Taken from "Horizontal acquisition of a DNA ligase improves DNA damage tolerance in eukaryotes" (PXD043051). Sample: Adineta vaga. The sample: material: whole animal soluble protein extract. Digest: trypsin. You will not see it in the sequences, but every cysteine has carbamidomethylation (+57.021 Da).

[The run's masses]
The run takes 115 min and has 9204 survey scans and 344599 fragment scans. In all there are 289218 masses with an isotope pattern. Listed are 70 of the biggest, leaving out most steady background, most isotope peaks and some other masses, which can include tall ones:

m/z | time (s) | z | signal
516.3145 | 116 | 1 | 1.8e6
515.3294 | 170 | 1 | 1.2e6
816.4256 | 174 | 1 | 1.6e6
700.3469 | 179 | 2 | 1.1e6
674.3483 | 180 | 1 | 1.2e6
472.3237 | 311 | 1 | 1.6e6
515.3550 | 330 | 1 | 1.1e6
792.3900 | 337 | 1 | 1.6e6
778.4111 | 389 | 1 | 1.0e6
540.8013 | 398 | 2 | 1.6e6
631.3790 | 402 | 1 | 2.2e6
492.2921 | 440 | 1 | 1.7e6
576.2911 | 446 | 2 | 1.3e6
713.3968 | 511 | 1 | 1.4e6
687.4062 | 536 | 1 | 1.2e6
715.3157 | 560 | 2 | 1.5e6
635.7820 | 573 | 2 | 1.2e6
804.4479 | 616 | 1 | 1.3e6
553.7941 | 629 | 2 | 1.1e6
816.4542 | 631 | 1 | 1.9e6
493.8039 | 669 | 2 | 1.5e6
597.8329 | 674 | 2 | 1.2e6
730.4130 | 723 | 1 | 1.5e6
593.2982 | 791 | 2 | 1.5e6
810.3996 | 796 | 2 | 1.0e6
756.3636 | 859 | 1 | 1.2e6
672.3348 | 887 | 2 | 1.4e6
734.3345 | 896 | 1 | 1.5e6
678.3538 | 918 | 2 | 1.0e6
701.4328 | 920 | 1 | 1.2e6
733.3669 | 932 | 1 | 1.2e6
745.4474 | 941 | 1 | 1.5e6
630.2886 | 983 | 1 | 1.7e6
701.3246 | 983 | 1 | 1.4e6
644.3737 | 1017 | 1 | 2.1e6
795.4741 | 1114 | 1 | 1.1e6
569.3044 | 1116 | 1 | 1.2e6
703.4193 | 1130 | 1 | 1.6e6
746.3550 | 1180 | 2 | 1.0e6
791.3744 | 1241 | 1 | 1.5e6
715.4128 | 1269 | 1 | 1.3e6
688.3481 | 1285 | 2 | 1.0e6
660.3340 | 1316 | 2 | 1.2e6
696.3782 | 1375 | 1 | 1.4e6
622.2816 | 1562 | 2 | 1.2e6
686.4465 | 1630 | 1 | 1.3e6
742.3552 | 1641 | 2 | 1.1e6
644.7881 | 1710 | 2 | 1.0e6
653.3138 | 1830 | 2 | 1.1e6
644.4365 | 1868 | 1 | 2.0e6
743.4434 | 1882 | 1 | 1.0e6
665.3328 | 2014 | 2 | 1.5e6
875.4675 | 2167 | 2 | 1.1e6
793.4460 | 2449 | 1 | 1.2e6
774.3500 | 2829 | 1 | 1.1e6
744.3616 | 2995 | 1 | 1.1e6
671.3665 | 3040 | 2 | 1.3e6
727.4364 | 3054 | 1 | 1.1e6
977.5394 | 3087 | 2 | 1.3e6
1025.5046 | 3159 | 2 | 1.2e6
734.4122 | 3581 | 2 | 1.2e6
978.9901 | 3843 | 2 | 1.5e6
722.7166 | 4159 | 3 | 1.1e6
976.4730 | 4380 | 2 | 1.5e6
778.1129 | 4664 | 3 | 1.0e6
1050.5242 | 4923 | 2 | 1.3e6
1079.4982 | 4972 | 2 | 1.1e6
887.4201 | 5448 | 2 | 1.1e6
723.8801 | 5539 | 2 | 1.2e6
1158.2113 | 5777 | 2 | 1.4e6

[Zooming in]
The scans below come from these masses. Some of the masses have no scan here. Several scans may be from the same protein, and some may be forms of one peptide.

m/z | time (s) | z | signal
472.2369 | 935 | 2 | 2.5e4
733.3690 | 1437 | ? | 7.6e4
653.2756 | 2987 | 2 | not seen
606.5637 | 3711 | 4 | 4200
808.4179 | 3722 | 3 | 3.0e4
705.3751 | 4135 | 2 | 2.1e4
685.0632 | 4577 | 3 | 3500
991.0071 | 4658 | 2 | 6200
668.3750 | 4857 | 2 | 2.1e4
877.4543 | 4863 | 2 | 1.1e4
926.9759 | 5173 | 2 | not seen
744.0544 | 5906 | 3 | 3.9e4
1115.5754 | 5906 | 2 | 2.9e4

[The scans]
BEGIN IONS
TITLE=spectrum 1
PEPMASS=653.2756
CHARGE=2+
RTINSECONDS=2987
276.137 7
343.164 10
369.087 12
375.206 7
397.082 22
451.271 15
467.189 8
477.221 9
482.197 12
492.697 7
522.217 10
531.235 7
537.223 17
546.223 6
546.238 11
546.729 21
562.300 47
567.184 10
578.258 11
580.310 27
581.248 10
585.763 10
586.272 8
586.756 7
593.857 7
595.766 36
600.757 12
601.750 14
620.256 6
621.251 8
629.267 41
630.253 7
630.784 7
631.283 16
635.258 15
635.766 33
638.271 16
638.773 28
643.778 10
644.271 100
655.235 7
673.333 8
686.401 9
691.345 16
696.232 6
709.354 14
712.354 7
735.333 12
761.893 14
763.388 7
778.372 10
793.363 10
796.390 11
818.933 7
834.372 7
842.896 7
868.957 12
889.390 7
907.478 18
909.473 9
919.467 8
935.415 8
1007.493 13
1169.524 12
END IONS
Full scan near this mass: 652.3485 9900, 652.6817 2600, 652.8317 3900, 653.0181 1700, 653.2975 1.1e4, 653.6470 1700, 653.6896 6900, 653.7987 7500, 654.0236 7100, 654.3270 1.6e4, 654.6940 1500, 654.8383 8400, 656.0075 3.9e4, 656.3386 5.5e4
Fragment matches: -
Match: no confident match

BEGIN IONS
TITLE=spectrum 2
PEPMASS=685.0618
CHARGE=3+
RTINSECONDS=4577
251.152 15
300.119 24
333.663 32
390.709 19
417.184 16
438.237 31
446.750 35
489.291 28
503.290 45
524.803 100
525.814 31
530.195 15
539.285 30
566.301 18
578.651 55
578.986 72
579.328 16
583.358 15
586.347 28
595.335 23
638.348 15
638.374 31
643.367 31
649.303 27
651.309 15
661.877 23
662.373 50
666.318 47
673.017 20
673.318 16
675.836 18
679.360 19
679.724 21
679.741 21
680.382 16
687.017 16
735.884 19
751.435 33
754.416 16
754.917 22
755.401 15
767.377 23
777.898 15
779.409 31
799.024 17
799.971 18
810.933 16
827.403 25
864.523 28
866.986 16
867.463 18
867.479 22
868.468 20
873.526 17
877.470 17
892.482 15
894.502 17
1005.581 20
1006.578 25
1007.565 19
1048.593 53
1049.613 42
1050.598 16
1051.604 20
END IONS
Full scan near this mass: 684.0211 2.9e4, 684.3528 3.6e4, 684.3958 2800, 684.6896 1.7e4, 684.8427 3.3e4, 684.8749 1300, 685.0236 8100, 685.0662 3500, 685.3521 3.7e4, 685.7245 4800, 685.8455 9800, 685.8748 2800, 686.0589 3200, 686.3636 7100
Fragment matches:
333.66 b6++
438.24 y3+
446.75 b8++
503.29 b9++
524.80 y9++
539.29 y4+
595.34 b11++
638.35 y5+
643.37 b12-NH3++
649.30 b6-NH3+
666.32 b6+
751.44 y6+
779.41 b7+
799.97 b15-NH3++
864.52 y7+
892.48 b8+
1005.58 b9+
1048.59 y9+
Match: KGDDIHLLLPSILVTYQK
Estimated confidence: very high

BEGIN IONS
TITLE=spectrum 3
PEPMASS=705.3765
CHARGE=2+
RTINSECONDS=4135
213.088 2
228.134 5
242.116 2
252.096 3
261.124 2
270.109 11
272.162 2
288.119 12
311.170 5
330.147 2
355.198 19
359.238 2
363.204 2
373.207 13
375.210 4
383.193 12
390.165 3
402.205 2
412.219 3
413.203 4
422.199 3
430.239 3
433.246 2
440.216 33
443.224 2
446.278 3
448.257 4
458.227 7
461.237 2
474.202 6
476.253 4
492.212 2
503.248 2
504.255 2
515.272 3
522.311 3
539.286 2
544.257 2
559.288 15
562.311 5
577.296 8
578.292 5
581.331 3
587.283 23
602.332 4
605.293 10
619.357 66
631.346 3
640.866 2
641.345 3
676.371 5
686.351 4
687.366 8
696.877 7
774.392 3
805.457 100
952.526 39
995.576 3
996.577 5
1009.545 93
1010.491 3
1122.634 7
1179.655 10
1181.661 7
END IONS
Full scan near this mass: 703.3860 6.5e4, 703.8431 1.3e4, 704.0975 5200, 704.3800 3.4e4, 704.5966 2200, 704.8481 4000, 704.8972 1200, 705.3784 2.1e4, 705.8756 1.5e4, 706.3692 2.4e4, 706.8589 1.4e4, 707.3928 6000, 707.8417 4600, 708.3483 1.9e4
Fragment matches:
213.09 b2-H2O+
228.13 int(GLG)
261.12 int(PY)
270.11 b3-H2O+
272.16 int(TGL)
288.12 b3+
359.24 y3+
383.19 b4-H2O+
440.22 b5-H2O+
458.23 b5+
461.24 int(SPYL)
522.31 y4+
577.30 a6+
581.33 y11-H2O++
587.28 b6-H2O+
602.33 y5-NH3+
605.29 b6+
619.36 y5+
686.35 b7-H2O+
805.46 y7+
952.53 y8+
1009.55 y9+
1122.63 y10+
1179.66 y11+
Match: ETGLGFVSPYLAR
Estimated confidence: very high

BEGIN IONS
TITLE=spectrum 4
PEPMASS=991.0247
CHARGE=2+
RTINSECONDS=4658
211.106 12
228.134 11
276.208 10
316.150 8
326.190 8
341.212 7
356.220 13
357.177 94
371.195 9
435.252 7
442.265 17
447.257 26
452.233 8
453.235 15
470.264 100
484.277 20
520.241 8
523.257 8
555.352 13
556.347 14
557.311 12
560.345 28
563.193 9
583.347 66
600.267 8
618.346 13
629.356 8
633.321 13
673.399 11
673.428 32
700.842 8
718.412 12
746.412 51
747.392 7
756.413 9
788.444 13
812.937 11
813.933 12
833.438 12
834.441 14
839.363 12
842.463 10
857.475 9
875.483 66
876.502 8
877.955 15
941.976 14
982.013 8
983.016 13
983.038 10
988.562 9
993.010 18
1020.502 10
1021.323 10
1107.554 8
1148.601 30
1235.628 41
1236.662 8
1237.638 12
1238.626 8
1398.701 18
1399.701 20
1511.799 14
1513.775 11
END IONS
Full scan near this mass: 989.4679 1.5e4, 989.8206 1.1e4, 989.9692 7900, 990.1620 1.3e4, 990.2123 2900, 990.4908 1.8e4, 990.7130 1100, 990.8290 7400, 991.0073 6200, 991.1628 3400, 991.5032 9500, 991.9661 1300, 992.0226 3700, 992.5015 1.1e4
Fragment matches:
211.11 b2-NH3+
228.13 b2+
316.15 int(ISD)
356.22 int(EII)
357.18 b3+
371.20 int(QEI)
442.27 a4+
447.26 y4+
453.24 b4-NH3+
470.26 b4+
484.28 int(QEII)
555.35 a5+
560.35 y5+
583.35 b5+
673.43 y6+
718.41 a6+
746.41 b6+
747.39 y13-H2O++
788.44 y7+
812.94 y14++
833.44 b7+
857.48 y8-H2O+
875.48 y8+
982.01 parent-H2O++
988.56 y9+
1148.60 y10+
1235.63 y11+
1398.70 y12+
1399.70 y12+ isotope
1511.80 y13+
Match: VQEIIYSCISDILGDKK
Estimated confidence: very high

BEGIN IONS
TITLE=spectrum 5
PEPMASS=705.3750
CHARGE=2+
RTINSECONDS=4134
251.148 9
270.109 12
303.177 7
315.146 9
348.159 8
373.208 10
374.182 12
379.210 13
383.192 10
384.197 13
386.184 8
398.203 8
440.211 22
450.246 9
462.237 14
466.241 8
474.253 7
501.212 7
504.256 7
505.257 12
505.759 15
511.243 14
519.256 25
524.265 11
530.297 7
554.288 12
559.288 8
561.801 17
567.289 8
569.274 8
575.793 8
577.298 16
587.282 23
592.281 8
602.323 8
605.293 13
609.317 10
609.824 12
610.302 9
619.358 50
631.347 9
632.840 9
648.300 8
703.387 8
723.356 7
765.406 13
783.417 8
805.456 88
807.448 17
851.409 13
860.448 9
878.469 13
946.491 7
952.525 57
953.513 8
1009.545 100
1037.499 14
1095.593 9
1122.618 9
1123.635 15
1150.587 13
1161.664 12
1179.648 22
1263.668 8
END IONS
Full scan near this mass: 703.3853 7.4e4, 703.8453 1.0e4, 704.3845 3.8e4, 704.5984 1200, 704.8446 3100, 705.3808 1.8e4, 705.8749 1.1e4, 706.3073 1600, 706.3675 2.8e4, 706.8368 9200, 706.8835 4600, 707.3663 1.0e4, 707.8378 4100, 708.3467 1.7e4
Same precursor as scan 3 and at about the same time. Recurring here: scan 3's b6+, y5+, y7+, y8+, y9+, y10+ and y11+.
Fragment matches:
270.11 b3-H2O+
383.19 b4-H2O+
440.21 b5-H2O+
577.30 a6+
587.28 b6-H2O+
602.32 y5-NH3+
605.29 b6+
619.36 y5+
805.46 y7+
952.53 y8+
1009.55 y9+
1122.62 y10+
1179.65 y11+
1263.67 y12-NH3+
Match: ETGLGFVSPYLAR
Estimated confidence: very high

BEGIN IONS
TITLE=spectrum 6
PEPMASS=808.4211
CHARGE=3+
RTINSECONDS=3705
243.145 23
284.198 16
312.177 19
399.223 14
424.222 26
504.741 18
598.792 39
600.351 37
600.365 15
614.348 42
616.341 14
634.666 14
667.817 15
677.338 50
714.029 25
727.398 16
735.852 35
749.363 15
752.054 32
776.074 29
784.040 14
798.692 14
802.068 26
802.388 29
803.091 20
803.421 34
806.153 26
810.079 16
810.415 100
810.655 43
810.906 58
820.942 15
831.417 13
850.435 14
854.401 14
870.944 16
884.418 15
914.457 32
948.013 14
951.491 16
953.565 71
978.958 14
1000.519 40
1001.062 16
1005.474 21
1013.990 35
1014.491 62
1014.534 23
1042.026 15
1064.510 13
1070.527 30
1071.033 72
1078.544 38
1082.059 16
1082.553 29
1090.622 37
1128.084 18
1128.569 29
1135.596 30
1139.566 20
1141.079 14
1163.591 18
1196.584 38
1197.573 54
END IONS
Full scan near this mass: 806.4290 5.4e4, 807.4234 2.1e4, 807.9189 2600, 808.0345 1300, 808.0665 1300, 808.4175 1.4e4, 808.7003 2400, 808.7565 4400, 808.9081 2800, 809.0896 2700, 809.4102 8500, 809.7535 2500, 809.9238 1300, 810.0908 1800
Fragment matches:
243.15 y2-H2O+
284.20 b3+
424.22 y3+
598.79 y9++
614.35 b11++
714.03 y17+++
727.40 b13++
735.85 y11++
953.57 b9+
1000.52 b17++
1005.47 y16-NH3++
1013.99 y16++
1014.49 y16++ isotope
1070.53 y17++
1071.03 y17++ isotope
1082.06 b18++
1082.55 b18++ isotope
1090.62 b10+
1196.58 y9+
Match: VALLAEKLDHHPEWFNVYNK
Estimated confidence: high

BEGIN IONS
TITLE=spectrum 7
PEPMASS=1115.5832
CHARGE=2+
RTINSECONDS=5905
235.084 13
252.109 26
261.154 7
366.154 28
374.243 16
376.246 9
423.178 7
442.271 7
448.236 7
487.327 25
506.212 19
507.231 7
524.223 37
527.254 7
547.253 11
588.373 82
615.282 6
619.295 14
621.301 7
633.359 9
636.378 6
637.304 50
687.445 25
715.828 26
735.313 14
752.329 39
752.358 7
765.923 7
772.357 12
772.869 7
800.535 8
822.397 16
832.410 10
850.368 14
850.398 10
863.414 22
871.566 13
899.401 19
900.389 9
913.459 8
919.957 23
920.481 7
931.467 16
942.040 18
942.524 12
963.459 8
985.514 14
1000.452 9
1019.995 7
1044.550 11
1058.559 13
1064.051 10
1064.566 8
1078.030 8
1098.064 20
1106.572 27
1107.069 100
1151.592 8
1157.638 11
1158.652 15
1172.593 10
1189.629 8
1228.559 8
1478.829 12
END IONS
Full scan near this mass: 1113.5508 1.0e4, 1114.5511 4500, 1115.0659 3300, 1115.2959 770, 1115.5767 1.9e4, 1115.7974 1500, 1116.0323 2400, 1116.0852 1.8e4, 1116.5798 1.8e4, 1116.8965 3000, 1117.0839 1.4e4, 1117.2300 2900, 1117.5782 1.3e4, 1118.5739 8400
Fragment matches:
235.08 b2-NH3+
252.11 b2+
261.15 y2+
366.15 b3+
374.24 y3+
423.18 b4+
442.27 int(TILN)
487.33 y4+
506.21 b5-H2O+
524.22 b5+
588.37 y5+
619.30 b6-H2O+
637.30 b6+
687.45 y6+
715.83 b13++
735.31 b7-NH3+
752.33 b7+
772.36 b14++
800.54 y7+
863.41 b16-H2O++
871.57 y8+
899.40 b8+
919.96 b17-H2O++
985.51 b18++
1000.45 b9+
1058.56 y19++
1106.57 parent-H2O++
1107.07 parent-NH3++
1228.56 b11+
1478.83 y13+
Match: NHNGTLDFTDLMALVTILNK
Estimated confidence: very high

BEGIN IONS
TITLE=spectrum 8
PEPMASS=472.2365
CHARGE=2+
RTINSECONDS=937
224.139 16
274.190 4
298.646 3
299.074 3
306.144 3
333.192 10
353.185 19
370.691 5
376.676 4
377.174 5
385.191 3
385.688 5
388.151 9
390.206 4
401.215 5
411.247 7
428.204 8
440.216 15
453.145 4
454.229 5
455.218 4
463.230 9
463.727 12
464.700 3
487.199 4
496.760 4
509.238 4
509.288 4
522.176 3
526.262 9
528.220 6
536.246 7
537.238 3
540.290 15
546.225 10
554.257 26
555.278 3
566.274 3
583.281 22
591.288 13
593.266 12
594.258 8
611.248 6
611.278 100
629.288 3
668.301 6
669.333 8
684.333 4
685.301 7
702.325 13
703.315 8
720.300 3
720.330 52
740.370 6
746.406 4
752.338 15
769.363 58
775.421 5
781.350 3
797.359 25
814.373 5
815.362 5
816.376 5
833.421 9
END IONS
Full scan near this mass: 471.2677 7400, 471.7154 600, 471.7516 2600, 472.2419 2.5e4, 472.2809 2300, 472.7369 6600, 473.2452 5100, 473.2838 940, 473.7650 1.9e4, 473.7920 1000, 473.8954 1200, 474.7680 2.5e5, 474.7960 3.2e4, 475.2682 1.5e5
Fragment matches:
333.19 y2+
353.19 b3+
440.22 b4+
463.23 parent-H2O++
463.73 parent-NH3++
526.26 a5+
536.25 b5-H2O+
554.26 b5+
583.28 a6+
591.29 y5+
593.27 b6-H2O+
594.26 b6-NH3+
611.28 b6+
702.33 y6-NH3+
769.36 a7+
797.36 b7+
Match: [Gln->pyro-Glu]-QLQSNGWK
Estimated confidence: high

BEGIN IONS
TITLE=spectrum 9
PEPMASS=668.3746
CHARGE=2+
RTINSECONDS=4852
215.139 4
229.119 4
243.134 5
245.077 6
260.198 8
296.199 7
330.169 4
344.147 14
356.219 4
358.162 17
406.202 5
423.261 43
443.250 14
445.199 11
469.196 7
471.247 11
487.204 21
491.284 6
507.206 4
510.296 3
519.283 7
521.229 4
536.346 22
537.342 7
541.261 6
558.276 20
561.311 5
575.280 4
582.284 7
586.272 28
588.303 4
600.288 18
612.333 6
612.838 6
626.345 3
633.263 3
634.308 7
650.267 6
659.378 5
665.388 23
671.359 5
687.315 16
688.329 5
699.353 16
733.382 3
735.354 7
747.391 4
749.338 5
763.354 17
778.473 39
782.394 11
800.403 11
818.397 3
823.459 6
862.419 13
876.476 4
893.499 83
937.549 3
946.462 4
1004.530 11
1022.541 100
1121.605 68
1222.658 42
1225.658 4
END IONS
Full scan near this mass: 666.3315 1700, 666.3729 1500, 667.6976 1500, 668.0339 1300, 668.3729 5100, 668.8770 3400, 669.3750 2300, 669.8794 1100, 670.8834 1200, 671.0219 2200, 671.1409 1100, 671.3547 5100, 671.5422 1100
Fragment matches:
215.14 b2+
229.12 int(VE)
243.13 int(IE)
245.08 int(ED)
260.20 y2+
296.20 b3-H2O+
330.17 int(TVE)
344.15 int(VED)
356.22 int(IEI)
358.16 int(EDI)
423.26 y3+
443.25 b4+
471.25 int(DIEI)
487.20 int(EDIE)
519.28 int(IEIY)
536.35 y4+
558.28 b5+
561.31 y9++
659.38 parent-H2O++
665.39 y5+
671.36 b6+
778.47 y6+
782.39 b7-H2O+
800.40 b7+
876.48 y7-NH3+
893.50 y7+
1004.53 y8-H2O+
1022.54 y8+
1121.61 y9+
1222.66 y10+
Match: ITVEDIEIYLK
Estimated confidence: very high

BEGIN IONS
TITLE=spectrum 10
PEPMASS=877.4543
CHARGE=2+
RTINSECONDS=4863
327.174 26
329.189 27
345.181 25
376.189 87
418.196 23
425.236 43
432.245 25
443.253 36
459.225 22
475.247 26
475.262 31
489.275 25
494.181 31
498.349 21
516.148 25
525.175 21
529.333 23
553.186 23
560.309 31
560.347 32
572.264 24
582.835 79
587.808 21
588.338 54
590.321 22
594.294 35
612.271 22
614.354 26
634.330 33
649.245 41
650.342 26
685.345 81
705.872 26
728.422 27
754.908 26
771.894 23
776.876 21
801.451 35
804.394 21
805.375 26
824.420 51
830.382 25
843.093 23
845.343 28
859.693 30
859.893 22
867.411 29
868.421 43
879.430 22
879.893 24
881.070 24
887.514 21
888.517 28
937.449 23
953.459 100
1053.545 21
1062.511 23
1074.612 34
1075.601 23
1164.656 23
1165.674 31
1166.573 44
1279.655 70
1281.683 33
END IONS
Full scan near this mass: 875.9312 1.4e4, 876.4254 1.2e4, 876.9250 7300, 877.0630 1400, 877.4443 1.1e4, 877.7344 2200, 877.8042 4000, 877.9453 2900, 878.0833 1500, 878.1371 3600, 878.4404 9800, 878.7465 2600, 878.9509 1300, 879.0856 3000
Fragment matches:
376.19 b3+
432.25 y4+
475.26 b4+
560.31 y5+
560.35 a5+
588.34 b5+
685.35 b6-NH3+
801.45 b7+
824.42 y7+
953.46 y8+
1166.57 y10+
1279.66 y11+
Match: FDLVLNVEYTQIDGK
Estimated confidence: very high

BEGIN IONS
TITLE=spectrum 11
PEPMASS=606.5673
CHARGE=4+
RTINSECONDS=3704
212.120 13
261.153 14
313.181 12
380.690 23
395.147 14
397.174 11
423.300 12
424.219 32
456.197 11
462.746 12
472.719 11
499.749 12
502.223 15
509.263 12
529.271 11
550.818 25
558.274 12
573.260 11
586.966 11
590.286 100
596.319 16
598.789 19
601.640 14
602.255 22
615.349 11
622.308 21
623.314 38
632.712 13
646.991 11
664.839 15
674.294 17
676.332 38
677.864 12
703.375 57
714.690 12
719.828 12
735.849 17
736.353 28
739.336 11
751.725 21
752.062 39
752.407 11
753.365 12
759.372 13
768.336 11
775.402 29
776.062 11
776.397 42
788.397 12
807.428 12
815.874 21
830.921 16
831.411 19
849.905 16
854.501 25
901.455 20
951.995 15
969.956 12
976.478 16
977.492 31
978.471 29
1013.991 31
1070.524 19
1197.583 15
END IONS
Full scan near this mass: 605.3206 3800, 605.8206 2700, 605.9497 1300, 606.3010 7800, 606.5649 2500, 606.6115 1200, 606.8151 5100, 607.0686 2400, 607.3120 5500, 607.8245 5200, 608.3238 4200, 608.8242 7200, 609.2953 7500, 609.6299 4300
Same neutral mass as scan 6, in a different charge state and at about the same time. The peaks in common include that scan's y3+, y9++, y11++, y16++ and y17++.
Fragment matches:
261.15 y2+
424.22 y3+
590.29 y9-NH3++
596.32 b15+++
598.79 y9++
674.29 int(PEWFN)
676.33 y16+++
735.85 y11++
736.35 y11++ isotope
751.73 y18+++
752.06 y18+++ isotope
775.40 y19+++
849.91 y13++
969.96 y15-NH3++
978.47 y15++
1013.99 y16++
1070.52 y17++
Match: VALLAEKLDHHPEWFNVYNK
Estimated confidence: very high

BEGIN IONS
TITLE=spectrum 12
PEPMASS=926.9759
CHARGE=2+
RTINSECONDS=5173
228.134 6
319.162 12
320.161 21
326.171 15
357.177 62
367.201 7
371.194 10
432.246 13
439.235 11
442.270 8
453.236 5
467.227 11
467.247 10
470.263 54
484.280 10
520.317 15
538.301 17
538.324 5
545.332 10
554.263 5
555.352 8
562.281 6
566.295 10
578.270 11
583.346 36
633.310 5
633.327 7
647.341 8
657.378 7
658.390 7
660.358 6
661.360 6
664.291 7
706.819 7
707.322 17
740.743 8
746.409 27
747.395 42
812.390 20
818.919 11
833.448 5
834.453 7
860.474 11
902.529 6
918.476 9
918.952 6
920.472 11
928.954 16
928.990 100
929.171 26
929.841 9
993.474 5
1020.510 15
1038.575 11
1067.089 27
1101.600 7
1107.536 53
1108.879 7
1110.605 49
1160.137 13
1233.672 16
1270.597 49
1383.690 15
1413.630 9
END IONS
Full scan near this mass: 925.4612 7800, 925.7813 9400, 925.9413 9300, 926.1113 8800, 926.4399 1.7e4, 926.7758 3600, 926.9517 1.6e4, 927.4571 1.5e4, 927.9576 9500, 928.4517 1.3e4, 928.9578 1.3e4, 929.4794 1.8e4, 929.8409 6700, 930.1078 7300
Against scan 4, this peptide measures about 128.10 Da lighter. Recurring here: that scan's b2+, b3+, b4+, b5+, b6+ and b7+. Shifted by that mass: that scan's y4+ to 319.16 (y3+ here), y5+ to 432.25 (y4+ here), y6+ to 545.33 (y5+ here), y7+ to 660.36 (y6+ here), y8+ to 747.40 (y7+ here).
Fragment matches:
228.13 b2+
319.16 y3+
357.18 b3+
371.19 int(QEI)
432.25 y4+
442.27 a4+
453.24 b4-NH3+
470.26 b4+
484.28 int(QEII)
545.33 y5+
555.35 a5+
583.35 b5+
660.36 y6+
746.41 b6+
747.40 y7+
833.45 b7+
860.47 y8+
993.47 b8+
1020.51 y9+
1107.54 y10+
1270.60 y11+
1383.69 y12+
Match: VQEIIYSCISDILGDK
Estimated confidence: very high

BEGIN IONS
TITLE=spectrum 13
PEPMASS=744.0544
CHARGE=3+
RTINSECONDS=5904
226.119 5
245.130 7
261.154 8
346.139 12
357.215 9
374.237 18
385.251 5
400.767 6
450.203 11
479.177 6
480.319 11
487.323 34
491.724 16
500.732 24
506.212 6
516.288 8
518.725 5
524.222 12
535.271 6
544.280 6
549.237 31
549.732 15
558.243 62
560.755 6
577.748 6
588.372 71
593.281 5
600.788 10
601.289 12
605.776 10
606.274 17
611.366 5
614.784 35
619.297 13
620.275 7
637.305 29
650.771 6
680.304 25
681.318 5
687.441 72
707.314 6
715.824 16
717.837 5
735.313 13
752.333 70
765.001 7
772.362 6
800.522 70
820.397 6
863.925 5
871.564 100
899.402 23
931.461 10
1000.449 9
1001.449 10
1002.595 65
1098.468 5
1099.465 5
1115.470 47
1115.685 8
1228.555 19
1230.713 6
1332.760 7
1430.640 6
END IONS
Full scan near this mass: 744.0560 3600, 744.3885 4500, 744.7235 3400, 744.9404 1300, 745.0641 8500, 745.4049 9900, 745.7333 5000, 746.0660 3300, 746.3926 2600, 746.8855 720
Same neutral mass as scan 7, in a different charge state and at about the same time. Recurring here: that scan's b14++, y2+, y3+, y4+, y5+, y6+, y7+ and y8+.
Fragment matches:
245.13 int(LM)
261.15 y2+
357.22 y3-NH3+
374.24 y3+
400.77 y7++
450.20 b8++
479.18 int(DFTD)
487.32 y4+
491.72 b9-H2O++
500.73 b9++
506.21 b5-H2O+
524.22 b5+
549.24 b10-H2O++
549.73 b10-NH3++
558.24 b10++
588.37 y5+
605.78 b11-H2O++
606.27 b11-NH3++
614.78 b11++
619.30 b6-H2O+
620.28 b6-NH3+
637.31 b6+
680.30 b12++
687.44 y6+
707.31 b13-NH3++
715.82 b13++
735.31 b7-NH3+
752.33 b7+
772.36 b14++
800.52 y7+
871.56 y8+
899.40 b8+
1000.45 b9+
1001.45 b9+ isotope
1002.60 y9+
1115.47 b10+
1115.69 y10+
1228.56 b11+
1230.71 y11+
1430.64 b13+
Match: NHNGTLDFTDLMALVTILNK
Estimated confidence: very high

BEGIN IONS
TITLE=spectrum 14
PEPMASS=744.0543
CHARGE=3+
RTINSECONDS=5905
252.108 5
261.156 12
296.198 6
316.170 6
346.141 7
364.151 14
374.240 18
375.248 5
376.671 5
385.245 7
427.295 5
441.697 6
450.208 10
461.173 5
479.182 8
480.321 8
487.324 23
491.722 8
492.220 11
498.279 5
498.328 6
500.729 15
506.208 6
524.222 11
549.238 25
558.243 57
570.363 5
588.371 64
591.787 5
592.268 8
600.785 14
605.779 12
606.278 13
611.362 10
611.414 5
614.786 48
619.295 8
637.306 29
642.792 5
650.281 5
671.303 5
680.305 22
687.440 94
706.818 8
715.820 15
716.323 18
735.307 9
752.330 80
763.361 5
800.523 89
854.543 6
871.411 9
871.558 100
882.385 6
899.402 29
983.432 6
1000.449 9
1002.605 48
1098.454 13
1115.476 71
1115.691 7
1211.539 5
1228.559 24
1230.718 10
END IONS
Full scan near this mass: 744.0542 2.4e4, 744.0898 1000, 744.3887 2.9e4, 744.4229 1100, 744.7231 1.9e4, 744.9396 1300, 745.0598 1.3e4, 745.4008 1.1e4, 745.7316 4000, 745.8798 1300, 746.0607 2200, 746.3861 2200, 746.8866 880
The same precursor as scan 13 and at about the same time. Shared peaks include scan 13's y4+, y5+, y6+, y7+, y8+, y9+, y10+ and y11+.
Fragment matches:
252.11 b2+
261.16 y2+
316.17 int(LMA)
346.14 int(DFT-H2O)
364.15 int(DFT)
374.24 y3+
376.67 b7++
385.25 int(ALVT)
427.30 int(LVTI)
441.70 b8-NH3++
450.21 b8++
487.32 y4+
491.72 b9-H2O++
492.22 b9-NH3++
500.73 b9++
506.21 b5-H2O+
524.22 b5+
549.24 b10-H2O++
558.24 b10++
570.36 y5-H2O+
588.37 y5+
605.78 b11-H2O++
606.28 b11-NH3++
614.79 b11++
619.30 b6-H2O+
637.31 b6+
671.30 b12-H2O++
680.31 b12++
687.44 y6+
706.82 b13-H2O++
715.82 b13++
716.32 b13++ isotope
735.31 b7-NH3+
752.33 b7+
763.36 b14-H2O++
800.52 y7+
854.54 y8-NH3+
871.41 a8+
871.56 y8+
882.39 b8-NH3+
899.40 b8+
983.43 b9-NH3+
1000.45 b9+
1002.61 y9+
1098.45 b10-NH3+
1115.48 b10+
1115.69 y10+
1211.54 b11-NH3+
1228.56 b11+
1230.72 y11+
Match: NHNGTLDFTDLMALVTILNK
Estimated confidence: very high

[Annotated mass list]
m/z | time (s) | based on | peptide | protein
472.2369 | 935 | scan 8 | [Gln->pyro-Glu]-QLQSNGWK | 4a-hydroxytetrahydrobiopterin dehydratase (A0A816ESR0)
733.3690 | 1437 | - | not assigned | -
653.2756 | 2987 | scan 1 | not assigned | -
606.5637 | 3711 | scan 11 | VALLAEKLDHHPEWFNVYNK | 4a-hydroxytetrahydrobiopterin dehydratase (A0A816ESR0)
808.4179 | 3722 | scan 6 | VALLAEKLDHHPEWFNVYNK | 4a-hydroxytetrahydrobiopterin dehydratase (A0A816ESR0)
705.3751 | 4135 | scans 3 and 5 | ETGLGFVSPYLAR | EF-hand domain-containing protein (A0A813NEV8)
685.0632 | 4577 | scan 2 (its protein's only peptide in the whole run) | KGDDIHLLLPSILVTYQK | Arrestin C-terminal-like domain-containing protein (A0A814Y736) (rests on one peptide)
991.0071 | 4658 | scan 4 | VQEIIYSCISDILGDKK | Uncharacterized protein (A0A816AGF8)
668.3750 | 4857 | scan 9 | ITVEDIEIYLK | EF-hand domain-containing protein (A0A813NEV8)
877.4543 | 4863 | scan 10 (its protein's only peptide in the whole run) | FDLVLNVEYTQIDGK | Lysosome-associated membrane glycoprotein 5 (A0A813VQV8) (rests on one peptide)
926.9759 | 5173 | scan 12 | VQEIIYSCISDILGDK | Uncharacterized protein (A0A816AGF8)
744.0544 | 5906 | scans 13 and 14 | NHNGTLDFTDLMALVTILNK | EF-hand domain-containing protein (A0A813NEV8)
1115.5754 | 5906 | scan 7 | NHNGTLDFTDLMALVTILNK | EF-hand domain-containing protein (A0A813NEV8)

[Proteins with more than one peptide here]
- Scans 3, 5, 7, 9, 13 and 14: 3 peptides of EF-hand domain-containing protein (EDS130_LOCUS1299, A0A813NEV8, Adineta ricciae). These scans cover residues 148-171 and 180-199 of its 209 residues.
- Scans 4 and 12: 2 peptides of Uncharacterized protein (BJG266_LOCUS34820, A0A816AGF8, Adineta steineri). These scans cover residues 31-47 of its 131 residues.
- Scans 6, 8 and 11: 2 peptides of 4a-hydroxytetrahydrobiopterin dehydratase (XAT740_LOCUS55519, A0A816ESR0, Adineta ricciae). These scans cover residues 76-83 and 110-129 of its 164 residues.